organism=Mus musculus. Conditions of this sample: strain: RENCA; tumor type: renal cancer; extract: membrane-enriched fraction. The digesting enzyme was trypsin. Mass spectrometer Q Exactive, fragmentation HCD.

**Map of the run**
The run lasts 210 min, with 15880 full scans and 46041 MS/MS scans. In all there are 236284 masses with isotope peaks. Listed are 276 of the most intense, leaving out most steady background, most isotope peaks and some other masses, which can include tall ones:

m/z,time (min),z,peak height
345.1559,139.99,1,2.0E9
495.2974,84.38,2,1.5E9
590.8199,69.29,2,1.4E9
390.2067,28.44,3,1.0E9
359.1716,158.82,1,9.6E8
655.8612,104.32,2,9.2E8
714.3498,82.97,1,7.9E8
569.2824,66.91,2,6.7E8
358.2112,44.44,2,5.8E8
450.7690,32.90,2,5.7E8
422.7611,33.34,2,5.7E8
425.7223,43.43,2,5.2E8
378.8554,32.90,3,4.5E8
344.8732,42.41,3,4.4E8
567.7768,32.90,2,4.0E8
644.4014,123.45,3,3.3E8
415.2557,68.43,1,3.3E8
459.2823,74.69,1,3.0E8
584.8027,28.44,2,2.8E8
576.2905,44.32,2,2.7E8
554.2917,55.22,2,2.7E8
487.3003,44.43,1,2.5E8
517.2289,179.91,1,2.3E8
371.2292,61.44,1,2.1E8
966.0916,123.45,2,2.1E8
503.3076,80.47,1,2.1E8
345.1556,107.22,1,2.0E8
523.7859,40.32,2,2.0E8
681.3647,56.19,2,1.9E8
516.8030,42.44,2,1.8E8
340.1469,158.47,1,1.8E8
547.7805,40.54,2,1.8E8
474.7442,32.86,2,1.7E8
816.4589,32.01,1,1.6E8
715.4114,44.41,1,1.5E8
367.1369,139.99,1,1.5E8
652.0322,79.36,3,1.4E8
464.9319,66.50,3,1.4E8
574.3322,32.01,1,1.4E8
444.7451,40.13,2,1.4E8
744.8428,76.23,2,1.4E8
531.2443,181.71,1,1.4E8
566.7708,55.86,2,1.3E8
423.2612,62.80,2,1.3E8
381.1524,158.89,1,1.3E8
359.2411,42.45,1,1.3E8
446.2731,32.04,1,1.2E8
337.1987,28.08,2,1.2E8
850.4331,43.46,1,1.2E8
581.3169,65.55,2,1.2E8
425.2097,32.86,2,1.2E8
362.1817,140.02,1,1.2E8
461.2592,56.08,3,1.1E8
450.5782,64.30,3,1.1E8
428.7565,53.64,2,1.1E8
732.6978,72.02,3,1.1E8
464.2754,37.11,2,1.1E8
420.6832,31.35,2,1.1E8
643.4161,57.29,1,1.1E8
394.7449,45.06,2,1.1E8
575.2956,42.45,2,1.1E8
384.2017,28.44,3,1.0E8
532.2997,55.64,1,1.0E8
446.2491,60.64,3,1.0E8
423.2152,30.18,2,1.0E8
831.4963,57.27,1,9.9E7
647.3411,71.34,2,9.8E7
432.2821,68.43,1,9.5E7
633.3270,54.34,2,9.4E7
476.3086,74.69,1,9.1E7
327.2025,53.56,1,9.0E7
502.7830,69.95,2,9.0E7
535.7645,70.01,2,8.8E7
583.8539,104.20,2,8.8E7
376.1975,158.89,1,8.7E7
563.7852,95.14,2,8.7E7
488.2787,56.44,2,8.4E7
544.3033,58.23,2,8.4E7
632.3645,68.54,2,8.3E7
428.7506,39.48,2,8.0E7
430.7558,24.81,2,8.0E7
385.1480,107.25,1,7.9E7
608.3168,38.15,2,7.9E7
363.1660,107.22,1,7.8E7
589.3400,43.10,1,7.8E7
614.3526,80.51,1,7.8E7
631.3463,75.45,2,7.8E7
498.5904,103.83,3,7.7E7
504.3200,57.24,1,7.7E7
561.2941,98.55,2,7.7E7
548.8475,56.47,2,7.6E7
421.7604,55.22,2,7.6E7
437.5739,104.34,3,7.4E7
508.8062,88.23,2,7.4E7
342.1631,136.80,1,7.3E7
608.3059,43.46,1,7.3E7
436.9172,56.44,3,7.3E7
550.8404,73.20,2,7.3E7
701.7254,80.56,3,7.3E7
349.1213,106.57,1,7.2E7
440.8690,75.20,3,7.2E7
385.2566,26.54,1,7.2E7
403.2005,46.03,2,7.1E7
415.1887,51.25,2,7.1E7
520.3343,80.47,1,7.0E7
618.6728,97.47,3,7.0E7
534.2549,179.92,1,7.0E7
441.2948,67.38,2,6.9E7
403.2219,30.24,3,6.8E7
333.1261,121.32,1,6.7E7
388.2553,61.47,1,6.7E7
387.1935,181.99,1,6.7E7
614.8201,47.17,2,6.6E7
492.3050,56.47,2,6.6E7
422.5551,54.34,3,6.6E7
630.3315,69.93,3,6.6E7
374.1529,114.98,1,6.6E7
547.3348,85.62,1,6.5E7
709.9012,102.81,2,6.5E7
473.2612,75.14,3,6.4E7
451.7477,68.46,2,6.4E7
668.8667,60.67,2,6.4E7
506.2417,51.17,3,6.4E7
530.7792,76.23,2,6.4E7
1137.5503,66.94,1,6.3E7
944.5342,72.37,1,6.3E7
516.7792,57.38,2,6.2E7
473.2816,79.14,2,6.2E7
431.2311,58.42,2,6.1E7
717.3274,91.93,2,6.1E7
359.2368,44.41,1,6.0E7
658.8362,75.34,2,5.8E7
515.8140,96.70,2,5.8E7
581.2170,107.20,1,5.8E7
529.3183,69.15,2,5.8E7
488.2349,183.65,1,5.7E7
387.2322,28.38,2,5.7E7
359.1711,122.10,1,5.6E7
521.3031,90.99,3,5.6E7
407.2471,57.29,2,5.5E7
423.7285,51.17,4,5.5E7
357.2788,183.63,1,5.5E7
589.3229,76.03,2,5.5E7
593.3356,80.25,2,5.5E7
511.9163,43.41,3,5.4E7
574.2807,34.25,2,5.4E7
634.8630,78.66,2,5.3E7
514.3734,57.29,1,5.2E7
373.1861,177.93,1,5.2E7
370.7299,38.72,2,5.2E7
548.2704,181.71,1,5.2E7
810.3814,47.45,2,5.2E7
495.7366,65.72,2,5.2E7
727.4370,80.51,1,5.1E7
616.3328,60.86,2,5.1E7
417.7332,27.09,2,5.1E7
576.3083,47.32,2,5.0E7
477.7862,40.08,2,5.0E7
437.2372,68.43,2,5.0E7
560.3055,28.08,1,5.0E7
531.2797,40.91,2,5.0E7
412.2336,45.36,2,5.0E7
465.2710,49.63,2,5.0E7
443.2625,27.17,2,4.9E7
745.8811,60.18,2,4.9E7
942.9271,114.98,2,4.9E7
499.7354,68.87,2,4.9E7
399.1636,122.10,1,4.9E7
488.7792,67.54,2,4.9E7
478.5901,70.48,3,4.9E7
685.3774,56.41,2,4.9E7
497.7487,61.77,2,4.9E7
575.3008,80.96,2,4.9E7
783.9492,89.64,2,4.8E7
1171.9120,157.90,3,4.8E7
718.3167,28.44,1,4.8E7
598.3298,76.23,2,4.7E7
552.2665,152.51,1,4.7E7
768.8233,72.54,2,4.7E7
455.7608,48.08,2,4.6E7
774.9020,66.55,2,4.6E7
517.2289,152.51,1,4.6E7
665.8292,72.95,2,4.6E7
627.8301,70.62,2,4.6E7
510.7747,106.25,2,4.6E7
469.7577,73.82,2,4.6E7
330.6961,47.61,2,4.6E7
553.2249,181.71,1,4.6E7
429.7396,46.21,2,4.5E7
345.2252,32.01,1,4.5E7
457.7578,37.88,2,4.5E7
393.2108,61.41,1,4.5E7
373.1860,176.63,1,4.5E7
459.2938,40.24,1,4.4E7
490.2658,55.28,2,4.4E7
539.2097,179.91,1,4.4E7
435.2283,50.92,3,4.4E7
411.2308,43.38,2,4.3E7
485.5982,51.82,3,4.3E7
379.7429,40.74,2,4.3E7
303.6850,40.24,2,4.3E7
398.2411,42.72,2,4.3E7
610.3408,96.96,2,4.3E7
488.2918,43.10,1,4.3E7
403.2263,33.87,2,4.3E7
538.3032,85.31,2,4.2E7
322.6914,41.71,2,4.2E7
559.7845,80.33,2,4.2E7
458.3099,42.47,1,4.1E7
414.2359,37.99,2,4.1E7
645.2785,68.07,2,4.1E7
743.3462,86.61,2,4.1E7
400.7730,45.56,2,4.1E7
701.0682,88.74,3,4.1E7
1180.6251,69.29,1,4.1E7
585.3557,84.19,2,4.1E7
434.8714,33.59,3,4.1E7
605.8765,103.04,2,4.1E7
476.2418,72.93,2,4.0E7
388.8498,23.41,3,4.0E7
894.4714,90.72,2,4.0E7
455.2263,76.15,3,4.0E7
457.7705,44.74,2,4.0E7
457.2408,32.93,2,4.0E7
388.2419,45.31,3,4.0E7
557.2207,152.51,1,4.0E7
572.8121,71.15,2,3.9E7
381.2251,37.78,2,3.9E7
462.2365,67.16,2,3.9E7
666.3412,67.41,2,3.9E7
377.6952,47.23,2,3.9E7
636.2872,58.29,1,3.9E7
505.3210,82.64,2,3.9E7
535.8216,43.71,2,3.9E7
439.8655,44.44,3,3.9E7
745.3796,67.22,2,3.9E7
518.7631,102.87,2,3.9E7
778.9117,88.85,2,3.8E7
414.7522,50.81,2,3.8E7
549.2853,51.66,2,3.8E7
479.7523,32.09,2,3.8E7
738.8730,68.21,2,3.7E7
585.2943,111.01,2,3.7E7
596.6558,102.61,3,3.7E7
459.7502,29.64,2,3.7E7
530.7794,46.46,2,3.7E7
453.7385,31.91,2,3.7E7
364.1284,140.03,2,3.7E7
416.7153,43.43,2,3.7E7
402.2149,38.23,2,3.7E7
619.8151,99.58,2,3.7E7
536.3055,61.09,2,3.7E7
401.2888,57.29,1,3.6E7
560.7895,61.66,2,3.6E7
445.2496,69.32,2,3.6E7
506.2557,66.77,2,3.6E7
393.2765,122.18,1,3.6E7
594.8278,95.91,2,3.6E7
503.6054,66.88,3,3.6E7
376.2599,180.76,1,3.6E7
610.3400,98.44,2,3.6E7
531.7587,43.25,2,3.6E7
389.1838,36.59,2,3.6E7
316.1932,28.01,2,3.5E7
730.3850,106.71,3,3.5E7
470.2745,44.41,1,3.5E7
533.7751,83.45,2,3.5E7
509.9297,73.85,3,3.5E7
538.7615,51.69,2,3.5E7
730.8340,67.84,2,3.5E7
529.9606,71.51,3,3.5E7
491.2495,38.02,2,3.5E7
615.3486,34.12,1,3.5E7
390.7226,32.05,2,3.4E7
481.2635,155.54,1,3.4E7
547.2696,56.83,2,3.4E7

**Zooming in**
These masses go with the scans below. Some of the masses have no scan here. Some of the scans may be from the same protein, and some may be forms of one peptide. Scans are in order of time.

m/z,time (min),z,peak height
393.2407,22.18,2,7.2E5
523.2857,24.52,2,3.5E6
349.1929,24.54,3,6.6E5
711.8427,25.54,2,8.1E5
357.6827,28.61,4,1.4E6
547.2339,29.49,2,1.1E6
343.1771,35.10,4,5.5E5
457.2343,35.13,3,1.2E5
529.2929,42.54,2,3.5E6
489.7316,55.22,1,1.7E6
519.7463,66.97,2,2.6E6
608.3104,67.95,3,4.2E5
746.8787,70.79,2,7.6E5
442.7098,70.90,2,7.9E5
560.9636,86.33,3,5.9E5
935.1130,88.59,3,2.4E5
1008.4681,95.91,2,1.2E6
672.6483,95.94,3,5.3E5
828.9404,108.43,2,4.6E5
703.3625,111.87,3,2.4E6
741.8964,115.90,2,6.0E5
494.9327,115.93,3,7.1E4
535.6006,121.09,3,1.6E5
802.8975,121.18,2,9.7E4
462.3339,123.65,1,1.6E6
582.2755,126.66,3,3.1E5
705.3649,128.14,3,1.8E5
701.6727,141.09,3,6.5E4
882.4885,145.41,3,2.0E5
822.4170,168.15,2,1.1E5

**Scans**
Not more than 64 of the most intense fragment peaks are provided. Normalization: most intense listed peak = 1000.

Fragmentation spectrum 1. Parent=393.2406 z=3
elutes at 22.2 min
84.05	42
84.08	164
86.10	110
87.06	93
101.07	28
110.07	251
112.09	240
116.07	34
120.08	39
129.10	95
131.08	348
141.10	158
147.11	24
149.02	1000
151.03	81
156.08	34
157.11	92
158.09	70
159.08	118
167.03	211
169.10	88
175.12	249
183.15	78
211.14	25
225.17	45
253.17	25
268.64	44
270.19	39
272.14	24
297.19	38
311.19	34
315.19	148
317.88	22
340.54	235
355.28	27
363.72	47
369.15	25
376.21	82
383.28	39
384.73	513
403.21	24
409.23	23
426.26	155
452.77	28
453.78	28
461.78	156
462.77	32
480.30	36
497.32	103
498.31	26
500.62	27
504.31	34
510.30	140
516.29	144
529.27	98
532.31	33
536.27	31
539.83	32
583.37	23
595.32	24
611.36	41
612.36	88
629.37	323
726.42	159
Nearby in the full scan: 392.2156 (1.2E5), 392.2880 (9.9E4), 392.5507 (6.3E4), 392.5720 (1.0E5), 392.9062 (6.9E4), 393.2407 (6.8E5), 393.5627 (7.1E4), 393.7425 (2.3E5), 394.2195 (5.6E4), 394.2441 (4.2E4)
Peaks accounted for: none made
Candidate peptides: no confident match

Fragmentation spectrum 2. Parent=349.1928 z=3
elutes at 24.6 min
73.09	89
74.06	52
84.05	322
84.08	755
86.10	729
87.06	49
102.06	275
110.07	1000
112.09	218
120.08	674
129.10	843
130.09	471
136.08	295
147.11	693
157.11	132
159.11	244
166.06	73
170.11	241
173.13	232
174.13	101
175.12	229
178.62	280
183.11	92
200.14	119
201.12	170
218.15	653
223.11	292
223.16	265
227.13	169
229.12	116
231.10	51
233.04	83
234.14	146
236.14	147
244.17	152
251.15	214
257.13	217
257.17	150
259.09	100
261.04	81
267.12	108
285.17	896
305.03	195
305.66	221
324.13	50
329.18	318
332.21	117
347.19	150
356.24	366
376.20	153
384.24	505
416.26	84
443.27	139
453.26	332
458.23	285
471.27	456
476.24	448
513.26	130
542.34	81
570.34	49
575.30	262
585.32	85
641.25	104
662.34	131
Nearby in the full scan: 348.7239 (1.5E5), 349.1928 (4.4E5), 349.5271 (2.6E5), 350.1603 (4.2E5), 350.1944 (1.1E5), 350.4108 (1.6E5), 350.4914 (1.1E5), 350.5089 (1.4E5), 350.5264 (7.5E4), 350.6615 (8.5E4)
Peaks accounted for: 74.06 (y(1)^2); 84.05 (imm. E-H2O); 84.08 (imm. K-NH3); 102.06 (imm. E); 112.09 (imm. R-NH3); 129.10 (y(1)-H2O); 130.09 (y(1)-NH3); 147.11 (y(1)); 200.14 (y(2)-H2O); 201.12 (y(2)-NH3); 218.15 (y(2)); 227.13 (b(4)-H2O^2); 236.14 (b(4)^2); 257.17 (a(2)); 285.17 (b(2)); 329.18 (y(3)-H2O); 347.19 (y(3)); 356.24 (a(3)); 384.24 (b(3)); 443.27 (a(4)); 453.26 (b(4)-H2O); 458.23 (y(4)-H2O); 471.27 (b(4)); 476.24 (y(4)); 542.34 (a(5)); 570.34 (b(5)); 575.30 (y(5)); 662.34 (y(6))
Candidate peptides:
#1 RQVSVEEAK [almost certain]
From: Ras-related protein Ral-A (Rala, P63321)

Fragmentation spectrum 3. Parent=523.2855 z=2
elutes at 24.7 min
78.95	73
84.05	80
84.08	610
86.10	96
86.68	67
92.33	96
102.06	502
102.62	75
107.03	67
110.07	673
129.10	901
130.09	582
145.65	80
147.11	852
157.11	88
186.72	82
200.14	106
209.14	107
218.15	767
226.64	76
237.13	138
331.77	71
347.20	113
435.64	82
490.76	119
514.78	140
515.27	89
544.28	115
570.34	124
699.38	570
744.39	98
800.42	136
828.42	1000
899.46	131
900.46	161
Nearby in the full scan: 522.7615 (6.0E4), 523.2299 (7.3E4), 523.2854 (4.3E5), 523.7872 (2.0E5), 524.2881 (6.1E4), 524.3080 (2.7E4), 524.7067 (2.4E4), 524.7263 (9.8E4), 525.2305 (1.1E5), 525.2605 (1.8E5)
The same neutral mass as scan 2, at another charge and at about the same time. The peaks in common include scan 2's b(5), y(1), y(2) and y(3).
Peaks accounted for: 84.05 (imm. E-H2O); 84.08 (imm. K-NH3); 102.06 (imm. E); 129.10 (y(1)-H2O); 130.09 (y(1)-NH3); 147.11 (y(1)); 200.14 (y(2)-H2O); 218.15 (y(2)); 347.20 (y(3)); 514.78 (precursor-NH3^2); 570.34 (b(5)); 699.38 (b(6)); 744.39 (y(7)-NH3); 828.42 (b(7)); 899.46 (b(8))
Candidate peptides:
#1 RQVSVEEAK [highly likely]
From: Ras-related protein Ral-A (Rala, P63321)

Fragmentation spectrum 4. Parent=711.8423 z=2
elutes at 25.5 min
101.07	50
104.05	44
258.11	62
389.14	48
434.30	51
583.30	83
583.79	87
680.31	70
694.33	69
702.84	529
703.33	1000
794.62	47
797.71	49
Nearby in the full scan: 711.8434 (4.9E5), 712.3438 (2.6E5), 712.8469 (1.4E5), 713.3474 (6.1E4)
Peaks accounted for: none made
Candidate peptides: unknown

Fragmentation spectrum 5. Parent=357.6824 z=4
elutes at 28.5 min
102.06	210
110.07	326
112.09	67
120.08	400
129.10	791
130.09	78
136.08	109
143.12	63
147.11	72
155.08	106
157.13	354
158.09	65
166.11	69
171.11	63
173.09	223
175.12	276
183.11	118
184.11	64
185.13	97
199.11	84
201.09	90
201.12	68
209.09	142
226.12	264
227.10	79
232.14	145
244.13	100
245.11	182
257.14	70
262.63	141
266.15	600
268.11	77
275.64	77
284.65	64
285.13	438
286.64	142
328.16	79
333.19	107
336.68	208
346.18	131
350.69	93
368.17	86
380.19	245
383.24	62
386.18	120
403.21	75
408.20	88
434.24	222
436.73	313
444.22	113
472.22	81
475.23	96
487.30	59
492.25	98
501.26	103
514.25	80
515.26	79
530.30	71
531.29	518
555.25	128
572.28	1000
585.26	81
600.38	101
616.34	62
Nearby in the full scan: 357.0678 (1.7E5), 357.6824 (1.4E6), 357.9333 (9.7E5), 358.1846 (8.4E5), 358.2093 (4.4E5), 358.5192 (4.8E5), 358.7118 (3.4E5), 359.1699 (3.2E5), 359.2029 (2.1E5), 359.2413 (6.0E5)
Peaks accounted for: 102.06 (imm. E); 110.07 (imm. H); 112.09 (imm. R-NH3); 158.09 (b(2)^2); 175.12 (y(1)); 328.16 (y(5)^2)
Candidate peptides:
#1 KWTELDTNQHR [about even]
From: Striatin-interacting protein 1 (Strip1, Q8C079), if the peptide is right

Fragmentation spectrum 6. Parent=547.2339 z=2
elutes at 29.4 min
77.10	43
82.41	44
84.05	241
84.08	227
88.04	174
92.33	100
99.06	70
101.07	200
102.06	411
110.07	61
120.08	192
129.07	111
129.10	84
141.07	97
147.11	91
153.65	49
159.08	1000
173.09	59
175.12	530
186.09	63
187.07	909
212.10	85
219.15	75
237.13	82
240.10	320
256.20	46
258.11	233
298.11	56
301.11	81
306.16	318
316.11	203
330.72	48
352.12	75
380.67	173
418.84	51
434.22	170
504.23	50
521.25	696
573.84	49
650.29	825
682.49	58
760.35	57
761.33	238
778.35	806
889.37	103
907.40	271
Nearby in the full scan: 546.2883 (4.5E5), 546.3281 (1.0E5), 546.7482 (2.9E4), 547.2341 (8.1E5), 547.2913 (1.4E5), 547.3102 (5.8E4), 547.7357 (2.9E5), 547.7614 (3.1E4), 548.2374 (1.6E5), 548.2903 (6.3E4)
Peaks accounted for: 84.05 (imm. E-H2O); 88.04 (a(1)); 101.07 (imm. Q); 102.06 (imm. E); 159.08 (a(2)); 175.12 (y(1)); 187.07 (b(2)); 240.10 (EQ-H2O internal); 258.11 (EQ internal); 298.11 (b(3)-H2O); 306.16 (y(2)); 316.11 (b(3)); 380.67 (y(6)-H2O^2); 434.22 (y(3)); 504.23 (y(4)-NH3); 521.25 (y(4)); 650.29 (y(5)); 760.35 (y(6)-H2O); 761.33 (y(6)-NH3); 778.35 (y(6)); 907.40 (y(7))
Candidate peptides:
#1 DAEQESQMR [almost certain]
From: Guided entry of tail-anchored proteins factor 1 (Get1, Q8K0D7)

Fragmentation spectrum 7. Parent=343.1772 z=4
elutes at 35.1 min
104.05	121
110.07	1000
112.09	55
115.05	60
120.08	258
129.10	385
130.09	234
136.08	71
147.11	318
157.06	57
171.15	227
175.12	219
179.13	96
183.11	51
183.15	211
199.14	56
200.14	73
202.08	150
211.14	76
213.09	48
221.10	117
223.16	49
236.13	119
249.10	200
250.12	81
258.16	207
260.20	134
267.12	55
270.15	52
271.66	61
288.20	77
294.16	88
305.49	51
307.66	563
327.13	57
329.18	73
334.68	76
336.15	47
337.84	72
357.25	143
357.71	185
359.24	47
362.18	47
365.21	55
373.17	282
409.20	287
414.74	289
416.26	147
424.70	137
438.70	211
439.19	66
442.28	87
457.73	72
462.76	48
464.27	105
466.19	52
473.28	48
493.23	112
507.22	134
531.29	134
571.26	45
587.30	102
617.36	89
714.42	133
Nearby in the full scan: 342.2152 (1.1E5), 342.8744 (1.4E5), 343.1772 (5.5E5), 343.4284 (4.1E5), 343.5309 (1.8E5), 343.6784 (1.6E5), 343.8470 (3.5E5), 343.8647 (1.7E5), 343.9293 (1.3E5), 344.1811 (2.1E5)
Peaks accounted for: 104.05 (imm. M); 110.07 (imm. H); 112.09 (imm. R-NH3); 129.10 (y(1)-H2O); 130.09 (y(1)-NH3); 147.11 (y(1)); 179.13 (y(3)^2); 260.20 (y(2)); 307.66 (b(5)^2); 357.25 (y(3)); 373.17 (b(6)^2); 438.70 (b(7)^2); 507.22 (b(8)^2)
Candidate peptides:
#1 RRGEDMMHPLK [almost certain]
From: DnaJ homolog subfamily A member 2 (Dnaja2, Q9QYJ0)

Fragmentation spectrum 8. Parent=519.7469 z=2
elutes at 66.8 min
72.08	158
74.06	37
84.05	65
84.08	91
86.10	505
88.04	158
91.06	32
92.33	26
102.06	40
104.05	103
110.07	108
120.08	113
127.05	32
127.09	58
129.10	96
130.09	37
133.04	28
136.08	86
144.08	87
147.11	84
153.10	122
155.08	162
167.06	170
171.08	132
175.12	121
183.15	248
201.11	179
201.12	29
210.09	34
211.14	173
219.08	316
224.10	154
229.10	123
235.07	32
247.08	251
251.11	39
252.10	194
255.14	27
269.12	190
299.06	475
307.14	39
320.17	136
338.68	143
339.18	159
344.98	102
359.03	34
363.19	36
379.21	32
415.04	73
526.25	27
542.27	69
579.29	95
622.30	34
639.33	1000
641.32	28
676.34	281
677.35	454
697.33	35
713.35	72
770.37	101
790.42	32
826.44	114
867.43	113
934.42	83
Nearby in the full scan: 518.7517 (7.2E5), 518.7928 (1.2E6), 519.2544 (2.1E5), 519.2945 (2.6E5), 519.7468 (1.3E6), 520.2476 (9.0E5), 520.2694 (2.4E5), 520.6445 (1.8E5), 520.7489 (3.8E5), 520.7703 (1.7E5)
Peaks accounted for: 104.05 (imm. M); 120.08 (imm. F); 136.08 (imm. Y); 144.08 (a(2)); 175.12 (y(1)); 251.11 (b(3)-H2O); 252.10 (b(3)-NH3); 269.12 (b(3)); 320.17 (y(5)^2); 379.21 (y(3)); 542.27 (y(4)); 622.30 (y(5)-NH3); 639.33 (y(5)); 770.37 (y(6)); 867.43 (y(7))
Candidate peptides:
#1 NGPMPYGFR [almost certain]
From: Rhomboid-related protein 4 (Rhbdd1, Q8BHC7)

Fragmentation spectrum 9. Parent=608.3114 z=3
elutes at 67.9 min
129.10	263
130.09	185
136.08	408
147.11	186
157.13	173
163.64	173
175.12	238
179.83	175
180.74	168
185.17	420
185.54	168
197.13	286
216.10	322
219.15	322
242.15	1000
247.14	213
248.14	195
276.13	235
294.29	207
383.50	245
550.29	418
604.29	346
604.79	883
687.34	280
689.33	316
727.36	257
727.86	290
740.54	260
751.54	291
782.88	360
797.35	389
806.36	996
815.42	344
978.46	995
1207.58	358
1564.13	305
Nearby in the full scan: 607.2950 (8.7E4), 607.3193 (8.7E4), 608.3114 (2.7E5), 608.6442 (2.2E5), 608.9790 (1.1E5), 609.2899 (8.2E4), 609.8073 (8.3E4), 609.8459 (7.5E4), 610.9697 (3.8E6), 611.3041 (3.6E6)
Peaks accounted for: 129.10 (y(1)-H2O); 130.09 (y(1)-NH3); 136.08 (imm. Y); 147.11 (y(1)); 219.15 (FV-CO internal); 242.15 (b(3)); 247.14 (FV internal); 248.14 (QF-CO internal); 276.13 (QF internal); 550.29 (y(5)); 604.29 (y(10)^2); 687.34 (y(6)); 727.36 (y(12)^2); 727.86 (y(12)^2 13C); 782.88 (y(13)-NH3^2); 978.46 (y(8)); 1207.58 (y(10))
Candidate peptides:
#1 GAIQFVTQYQHSSTQK [almost certain]
From: Protein transport protein Sec23B (Sec23b, Q9D662)

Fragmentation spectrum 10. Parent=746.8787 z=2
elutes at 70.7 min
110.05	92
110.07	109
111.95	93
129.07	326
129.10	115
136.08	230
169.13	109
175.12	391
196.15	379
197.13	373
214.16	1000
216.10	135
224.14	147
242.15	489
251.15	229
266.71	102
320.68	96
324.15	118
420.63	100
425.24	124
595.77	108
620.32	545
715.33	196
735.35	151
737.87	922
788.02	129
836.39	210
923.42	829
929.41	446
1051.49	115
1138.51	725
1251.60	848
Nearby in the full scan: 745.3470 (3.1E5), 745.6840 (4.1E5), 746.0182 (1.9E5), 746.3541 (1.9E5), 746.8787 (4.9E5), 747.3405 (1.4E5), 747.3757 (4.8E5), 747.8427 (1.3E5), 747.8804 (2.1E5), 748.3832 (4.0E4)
Peaks accounted for: 175.12 (y(1)); 214.16 (a(2)); 216.10 (SQ internal); 224.14 (b(2)-H2O); 242.15 (b(2)); 425.24 (b(4)-NH3); 620.32 (y(5)); 735.35 (y(6)); 737.87 (precursor-H2O^2); 836.39 (y(7)); 923.42 (y(8)); 1051.49 (y(9)); 1138.51 (y(10)); 1251.60 (y(11))
Candidate peptides:
#1 QILSQSTDSLNMR [almost certain]
From: Rho guanine nucleotide exchange factor 2 (Arhgef2, Q60875)

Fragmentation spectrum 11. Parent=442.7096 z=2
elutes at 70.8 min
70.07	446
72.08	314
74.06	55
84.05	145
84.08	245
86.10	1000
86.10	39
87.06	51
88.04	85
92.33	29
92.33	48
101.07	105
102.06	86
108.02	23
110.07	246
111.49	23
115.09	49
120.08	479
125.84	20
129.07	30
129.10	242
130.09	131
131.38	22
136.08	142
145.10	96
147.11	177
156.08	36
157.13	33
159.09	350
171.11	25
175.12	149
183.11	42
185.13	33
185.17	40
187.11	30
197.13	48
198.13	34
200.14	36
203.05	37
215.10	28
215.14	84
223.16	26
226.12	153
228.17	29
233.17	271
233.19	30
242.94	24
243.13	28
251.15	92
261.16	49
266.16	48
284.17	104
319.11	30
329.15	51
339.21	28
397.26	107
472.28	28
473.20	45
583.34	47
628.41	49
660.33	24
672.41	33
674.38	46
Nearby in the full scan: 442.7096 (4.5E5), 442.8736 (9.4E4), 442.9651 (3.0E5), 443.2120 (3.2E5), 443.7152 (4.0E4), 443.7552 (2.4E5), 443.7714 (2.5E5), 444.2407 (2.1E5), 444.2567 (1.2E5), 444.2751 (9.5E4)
Peaks accounted for: none made
Candidate peptides: unknown

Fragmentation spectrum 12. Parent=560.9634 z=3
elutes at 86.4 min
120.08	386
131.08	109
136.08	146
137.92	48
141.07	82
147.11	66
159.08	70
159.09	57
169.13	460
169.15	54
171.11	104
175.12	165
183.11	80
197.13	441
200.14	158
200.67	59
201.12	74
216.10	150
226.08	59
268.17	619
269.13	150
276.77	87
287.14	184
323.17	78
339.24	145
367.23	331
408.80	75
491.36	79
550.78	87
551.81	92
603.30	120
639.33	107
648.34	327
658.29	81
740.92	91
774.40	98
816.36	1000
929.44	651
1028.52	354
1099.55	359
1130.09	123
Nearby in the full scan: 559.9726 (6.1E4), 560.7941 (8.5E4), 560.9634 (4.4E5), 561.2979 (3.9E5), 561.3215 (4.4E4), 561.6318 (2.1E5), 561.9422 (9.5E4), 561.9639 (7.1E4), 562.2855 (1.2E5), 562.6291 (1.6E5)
Peaks accounted for: 131.08 (a(2)); 141.07 (b(2)-H2O); 159.08 (b(2)); 159.09 (imm. W); 169.13 (VP-CO internal); 171.11 (VA internal); 175.12 (y(1)); 197.13 (VP internal); 216.10 (SQ internal); 268.17 (PVA internal); 269.13 (b(3)-H2O); 287.14 (b(3)); 367.23 (VPVA internal); 639.33 (y(11)-H2O^2); 648.34 (y(11)^2); 658.29 (y(4)); 816.36 (y(6)); 929.44 (y(7)); 1028.52 (y(8)); 1099.55 (y(9))
Candidate peptides:
#1 ASQVPVAVLGTWC[Carbamidomethyl]HR [almost certain]
From: Phosphatidylinositol N-acetylglucosaminyltransferase subunit Q (Pigq, Q9QYT7)

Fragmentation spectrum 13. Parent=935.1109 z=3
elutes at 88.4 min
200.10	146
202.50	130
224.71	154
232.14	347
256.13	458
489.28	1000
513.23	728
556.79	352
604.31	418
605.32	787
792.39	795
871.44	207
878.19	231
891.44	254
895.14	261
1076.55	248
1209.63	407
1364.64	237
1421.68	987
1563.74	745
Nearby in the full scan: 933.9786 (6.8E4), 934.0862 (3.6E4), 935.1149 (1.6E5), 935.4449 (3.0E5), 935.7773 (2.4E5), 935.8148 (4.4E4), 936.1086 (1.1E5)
Peaks accounted for: 556.79 (y(9)^2); 605.32 (y(10)^2); 871.44 (y(7)); 1209.63 (y(10)); 1364.64 (b(11)); 1421.68 (y(12)-H2O)
Candidate peptides:
#1 HGLNRTDYYIMN[Deamidated]DPQLSFLDAYR [about even]
#2 HGLN[Deamidated]RTDYYIMNDPQLSFLDAYR [less likely]
From: Chromodomain-helicase-DNA-binding protein 6 (Chd6, A3KFM7), if the peptide is right

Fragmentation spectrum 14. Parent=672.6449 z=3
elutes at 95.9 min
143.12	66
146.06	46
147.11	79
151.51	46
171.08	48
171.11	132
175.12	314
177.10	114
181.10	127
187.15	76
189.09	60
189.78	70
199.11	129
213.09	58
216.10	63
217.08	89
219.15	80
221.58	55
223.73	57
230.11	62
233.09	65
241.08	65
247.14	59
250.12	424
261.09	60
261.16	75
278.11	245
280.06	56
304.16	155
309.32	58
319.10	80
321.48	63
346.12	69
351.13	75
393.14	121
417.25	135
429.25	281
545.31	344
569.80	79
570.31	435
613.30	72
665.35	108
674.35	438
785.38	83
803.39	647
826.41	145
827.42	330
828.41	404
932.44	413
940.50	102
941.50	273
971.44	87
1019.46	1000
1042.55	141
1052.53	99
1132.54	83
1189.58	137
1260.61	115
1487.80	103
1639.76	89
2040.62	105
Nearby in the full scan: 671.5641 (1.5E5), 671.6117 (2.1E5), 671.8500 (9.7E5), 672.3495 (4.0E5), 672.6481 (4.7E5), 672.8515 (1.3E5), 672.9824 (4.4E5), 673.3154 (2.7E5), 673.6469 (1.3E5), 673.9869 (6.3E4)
Peaks accounted for: 143.12 (GL-CO internal); 171.11 (GL internal); 175.12 (y(1)); 189.09 (SE-CO internal); 217.08 (SE internal); 230.11 (TAG internal); 250.12 (a(2)); 261.09 (b(2)-NH3); 278.11 (b(2)); 304.16 (y(2)); 393.14 (b(3)); 417.25 (y(3)); 545.31 (y(4)); 674.35 (y(5)); 785.38 (y(6)-H2O); 803.39 (y(6)); 932.44 (y(7)); 1019.46 (y(8)); 1132.54 (y(9)); 1189.58 (y(10)); 1260.61 (y(11))
Candidate peptides:
#1 NYDVYTAGLSEEEQLER [almost certain]
From: Rhomboid-related protein 4 (Rhbdd1, Q8BHC7)

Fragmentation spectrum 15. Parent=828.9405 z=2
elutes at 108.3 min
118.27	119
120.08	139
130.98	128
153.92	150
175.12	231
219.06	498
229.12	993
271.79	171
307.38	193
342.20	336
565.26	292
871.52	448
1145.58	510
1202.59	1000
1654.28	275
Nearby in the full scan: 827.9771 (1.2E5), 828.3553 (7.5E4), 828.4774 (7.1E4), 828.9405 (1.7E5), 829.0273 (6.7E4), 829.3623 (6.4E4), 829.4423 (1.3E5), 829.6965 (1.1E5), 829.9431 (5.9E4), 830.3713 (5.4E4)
Peaks accounted for: 175.12 (y(1)); 229.12 (b(2)); 342.20 (b(3)); 1145.58 (y(10)); 1202.59 (y(11))
Candidate peptides:
#1 DLLLGPC[Carbamidomethyl]VDLPTTSR [highly likely]
From: a variant or close relative of Rho guanine nucleotide exchange factor 2 (Arhgef2, Q60875)

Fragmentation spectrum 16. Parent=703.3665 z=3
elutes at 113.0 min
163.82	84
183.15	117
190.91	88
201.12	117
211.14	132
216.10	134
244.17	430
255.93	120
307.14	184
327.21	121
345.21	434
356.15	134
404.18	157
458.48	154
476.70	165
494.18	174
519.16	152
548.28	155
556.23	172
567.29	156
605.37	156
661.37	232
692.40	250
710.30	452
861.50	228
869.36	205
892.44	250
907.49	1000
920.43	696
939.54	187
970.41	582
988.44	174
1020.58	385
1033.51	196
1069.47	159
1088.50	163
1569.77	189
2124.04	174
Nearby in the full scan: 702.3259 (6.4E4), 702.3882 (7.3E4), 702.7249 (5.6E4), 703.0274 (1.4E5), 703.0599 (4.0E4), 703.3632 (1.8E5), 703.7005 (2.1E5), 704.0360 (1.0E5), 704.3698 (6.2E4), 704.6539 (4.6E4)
Peaks accounted for: 307.14 (y(2)); 404.18 (b(6)^2); 548.28 (y(4)); 661.37 (y(5)); 710.30 (b(5)); 861.50 (y(7)); 920.43 (b(7)); 1033.51 (b(8))
Candidate peptides:
#1 RETYC[Carbamidomethyl]PLIVDSLIQLC[Carbamidomethyl]K [highly likely]
From: Large ribosomal subunit protein mL37 (Mrpl37, Q921S7)
Looks chimeric with: FPEEEAPSTVLSQSLFTPK [z=3] - 244.17 (y(2)); 345.21 (y(3)); 605.37 (y(5)); 692.40 (y(6)); 907.49 (y(8))

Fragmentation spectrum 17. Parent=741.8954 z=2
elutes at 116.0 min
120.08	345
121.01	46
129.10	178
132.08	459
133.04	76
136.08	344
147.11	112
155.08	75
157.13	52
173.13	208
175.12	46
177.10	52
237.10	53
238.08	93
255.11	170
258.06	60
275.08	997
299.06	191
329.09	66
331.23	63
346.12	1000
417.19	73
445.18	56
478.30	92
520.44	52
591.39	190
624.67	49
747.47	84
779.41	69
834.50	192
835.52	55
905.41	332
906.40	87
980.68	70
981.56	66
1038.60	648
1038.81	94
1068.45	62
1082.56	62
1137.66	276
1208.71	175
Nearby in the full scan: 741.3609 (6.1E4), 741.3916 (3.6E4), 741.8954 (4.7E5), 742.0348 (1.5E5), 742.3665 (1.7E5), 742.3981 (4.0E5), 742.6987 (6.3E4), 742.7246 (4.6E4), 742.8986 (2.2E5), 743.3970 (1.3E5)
Peaks accounted for: 120.08 (imm. F); 129.10 (y(1)-H2O); 133.04 (imm. C(cam)); 147.11 (y(1)); 258.06 (b(2)-NH3); 275.08 (b(2)); 329.09 (b(3)-NH3); 331.23 (y(3)); 346.12 (b(3)); 417.19 (a(4)); 445.18 (b(4)); 478.30 (y(4)); 591.39 (y(5)); 747.47 (y(7)); 834.50 (y(8)); 981.56 (y(9)); 1038.60 (y(10)); 1137.66 (y(11)); 1208.71 (y(12))
Candidate peptides:
#1 NC[Carbamidomethyl]AVGFSGVLFALK [almost certain]
From: Rhomboid-related protein 4 (Rhbdd1, Q8BHC7)

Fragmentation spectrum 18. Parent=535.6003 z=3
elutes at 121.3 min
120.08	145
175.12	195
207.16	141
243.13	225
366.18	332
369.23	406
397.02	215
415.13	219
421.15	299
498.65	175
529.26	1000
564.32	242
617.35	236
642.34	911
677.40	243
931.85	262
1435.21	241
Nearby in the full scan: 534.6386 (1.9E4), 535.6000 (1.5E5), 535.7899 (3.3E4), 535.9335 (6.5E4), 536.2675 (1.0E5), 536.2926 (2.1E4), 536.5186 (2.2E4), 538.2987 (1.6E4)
Peaks accounted for: 120.08 (imm. F); 175.12 (y(1)); 243.13 (b(2)); 369.23 (y(3)); 529.26 (y(4)); 642.34 (y(5))
Candidate peptides:
#1 IEEFLEAMLC[Carbamidomethyl]PPR [highly likely]
From: Chloride intracellular channel protein 1 (Clic1, Q9Z1Q5)

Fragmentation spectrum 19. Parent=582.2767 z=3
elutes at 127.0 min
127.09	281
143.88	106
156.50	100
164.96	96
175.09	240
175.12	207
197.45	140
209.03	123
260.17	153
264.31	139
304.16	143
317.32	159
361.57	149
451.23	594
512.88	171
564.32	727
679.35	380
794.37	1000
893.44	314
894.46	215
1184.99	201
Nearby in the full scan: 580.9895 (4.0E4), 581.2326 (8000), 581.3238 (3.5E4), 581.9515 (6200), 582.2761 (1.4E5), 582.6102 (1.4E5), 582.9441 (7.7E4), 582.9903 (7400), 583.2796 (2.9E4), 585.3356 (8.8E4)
Peaks accounted for: none made
Candidate peptides: no peptide assigned

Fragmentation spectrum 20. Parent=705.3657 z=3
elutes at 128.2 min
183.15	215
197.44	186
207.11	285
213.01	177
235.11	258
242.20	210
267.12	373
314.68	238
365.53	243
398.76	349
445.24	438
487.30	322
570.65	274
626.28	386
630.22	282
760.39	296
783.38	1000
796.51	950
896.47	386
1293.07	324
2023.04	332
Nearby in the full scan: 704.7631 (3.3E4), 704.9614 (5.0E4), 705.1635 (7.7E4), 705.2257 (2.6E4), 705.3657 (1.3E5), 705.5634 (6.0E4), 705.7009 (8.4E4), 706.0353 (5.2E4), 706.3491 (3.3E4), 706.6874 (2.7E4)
Peaks accounted for: 207.11 (a(2)); 235.11 (b(2)); 398.76 (y(7)^2); 487.30 (y(4)); 626.28 (b(5)); 796.51 (y(7))
Candidate peptides:
#1 SFVEYVVYTDDPLVAQLR [about even]
From: Xylosyltransferase 2 (Xylt2, Q9EPL0), if the peptide is right

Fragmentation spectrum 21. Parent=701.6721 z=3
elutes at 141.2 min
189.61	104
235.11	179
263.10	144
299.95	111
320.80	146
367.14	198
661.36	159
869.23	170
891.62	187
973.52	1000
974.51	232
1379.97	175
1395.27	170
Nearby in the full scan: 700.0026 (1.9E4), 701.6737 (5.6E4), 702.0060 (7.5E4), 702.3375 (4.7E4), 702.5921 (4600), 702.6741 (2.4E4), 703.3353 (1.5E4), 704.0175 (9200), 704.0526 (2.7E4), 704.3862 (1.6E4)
Peaks accounted for: 235.11 (a(2)); 263.10 (b(2)); 661.36 (y(5)); 973.52 (y(8))
Candidate peptides:
#1 DFYESMFPIPSQFELPR [about even]
From: N-acetylglucosamine-1-phosphotransferase subunits alpha/beta (Gnptab, Q69ZN6), if the peptide is right

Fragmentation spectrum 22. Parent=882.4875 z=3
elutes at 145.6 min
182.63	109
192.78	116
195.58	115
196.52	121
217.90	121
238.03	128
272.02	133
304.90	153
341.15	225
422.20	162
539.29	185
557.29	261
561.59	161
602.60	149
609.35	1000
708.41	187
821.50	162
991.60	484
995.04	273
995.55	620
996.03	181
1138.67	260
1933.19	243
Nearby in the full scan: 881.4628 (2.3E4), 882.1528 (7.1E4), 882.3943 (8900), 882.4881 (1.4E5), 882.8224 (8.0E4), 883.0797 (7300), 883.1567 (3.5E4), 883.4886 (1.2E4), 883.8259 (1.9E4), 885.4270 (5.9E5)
Peaks accounted for: 341.15 (PQD internal); 557.29 (b(6)); 609.35 (y(5)); 708.41 (y(6)); 821.50 (y(7)); 991.60 (y(9)); 995.04 (y(17)^2); 995.55 (y(17)^2 13C); 1138.67 (y(10))
Candidate peptides:
#1 ELGSAVVPQDPLNWFGILVPHSLR isolated at M+1 [highly likely]
From: Vacuolar ATPase assembly protein VMA22 (Vma22, Q8VE99)

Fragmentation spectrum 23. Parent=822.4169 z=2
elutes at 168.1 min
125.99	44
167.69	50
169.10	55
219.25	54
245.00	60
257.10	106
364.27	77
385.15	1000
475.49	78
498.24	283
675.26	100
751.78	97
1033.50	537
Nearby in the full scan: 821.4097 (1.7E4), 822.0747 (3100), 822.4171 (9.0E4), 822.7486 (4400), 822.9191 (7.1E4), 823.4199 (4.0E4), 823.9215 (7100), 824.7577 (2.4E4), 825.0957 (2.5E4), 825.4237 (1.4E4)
Peaks accounted for: 257.10 (b(2)); 385.15 (b(3)); 498.24 (b(4)); 1033.50 (y(9))
Candidate peptides:
#1 C[Pyro-carbamidomethyl]LQLLSDLEELEAK [about even]
From: Vacuolar ATPase assembly protein VMA22 (Vma22, Q8VE99), if the peptide is right

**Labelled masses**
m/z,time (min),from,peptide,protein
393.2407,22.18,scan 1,unknown,-
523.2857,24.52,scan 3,RQVSVEEAK,Rala
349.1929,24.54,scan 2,RQVSVEEAK,Rala
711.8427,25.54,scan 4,unknown,-
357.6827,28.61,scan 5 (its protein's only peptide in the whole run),KWTELDTNQHR (only a guess),"Strip1, if the peptide is right (rests on one peptide)"
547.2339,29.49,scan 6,DAEQESQMR,Get1
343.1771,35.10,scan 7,RRGEDMMHPLK,Dnaja2
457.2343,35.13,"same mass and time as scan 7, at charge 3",RRGEDMMHPLK,Dnaja2
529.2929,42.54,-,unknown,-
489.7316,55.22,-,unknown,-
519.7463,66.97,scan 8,NGPMPYGFR,Rhbdd1
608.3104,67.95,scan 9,GAIQFVTQYQHSSTQK,Sec23b
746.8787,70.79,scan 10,QILSQSTDSLNMR,Arhgef2
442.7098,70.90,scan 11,unknown,-
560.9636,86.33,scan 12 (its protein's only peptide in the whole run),ASQVPVAVLGTWC[Carbamidomethyl]HR,Pigq (rests on one peptide)
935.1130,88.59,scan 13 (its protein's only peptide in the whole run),HGLNRTDYYIMN[Deamidated]DPQLSFLDAYR (only a guess),"Chd6, if the peptide is right (rests on one peptide)"
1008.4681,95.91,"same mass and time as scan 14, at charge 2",NYDVYTAGLSEEEQLER,Rhbdd1
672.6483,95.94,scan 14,NYDVYTAGLSEEEQLER,Rhbdd1
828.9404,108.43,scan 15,DLLLGPC[Carbamidomethyl]VDLPTTSR,a variant or close relative of Arhgef2
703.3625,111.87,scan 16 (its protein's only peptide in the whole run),RETYC[Carbamidomethyl]PLIVDSLIQLC[Carbamidomethyl]K,Mrpl37 (rests on one peptide)
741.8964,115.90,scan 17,NC[Carbamidomethyl]AVGFSGVLFALK,Rhbdd1
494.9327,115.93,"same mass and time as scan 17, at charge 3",NC[Carbamidomethyl]AVGFSGVLFALK,Rhbdd1
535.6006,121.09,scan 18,IEEFLEAMLC[Carbamidomethyl]PPR,Clic1
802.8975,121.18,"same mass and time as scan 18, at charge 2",IEEFLEAMLC[Carbamidomethyl]PPR,Clic1
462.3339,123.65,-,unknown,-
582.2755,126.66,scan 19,unknown,-
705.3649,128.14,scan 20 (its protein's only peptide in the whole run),SFVEYVVYTDDPLVAQLR (uncertain),"Xylt2, if the peptide is right (rests on one peptide)"
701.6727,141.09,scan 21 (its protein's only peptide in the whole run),DFYESMFPIPSQFELPR (uncertain),"Gnptab, if the peptide is right (rests on one peptide)"
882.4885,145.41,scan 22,ELGSAVVPQDPLNWFGILVPHSLR isolated at M+1,Vma22
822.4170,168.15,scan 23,C[Pyro-carbamidomethyl]LQLLSDLEELEAK (only a guess),"Vma22, if the peptide is right"

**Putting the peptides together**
- Scans 8, 14 and 17: 3 peptides of Rhomboid-related protein 4 (Rhbdd1, Q8BHC7). These scans cover residues 138-151, 260-276 and 290-298 of its 315 residues.
- Scans 10 and 15: 2 peptides of Rho guanine nucleotide exchange factor 2 (Arhgef2, Q60875) or of its close relatives.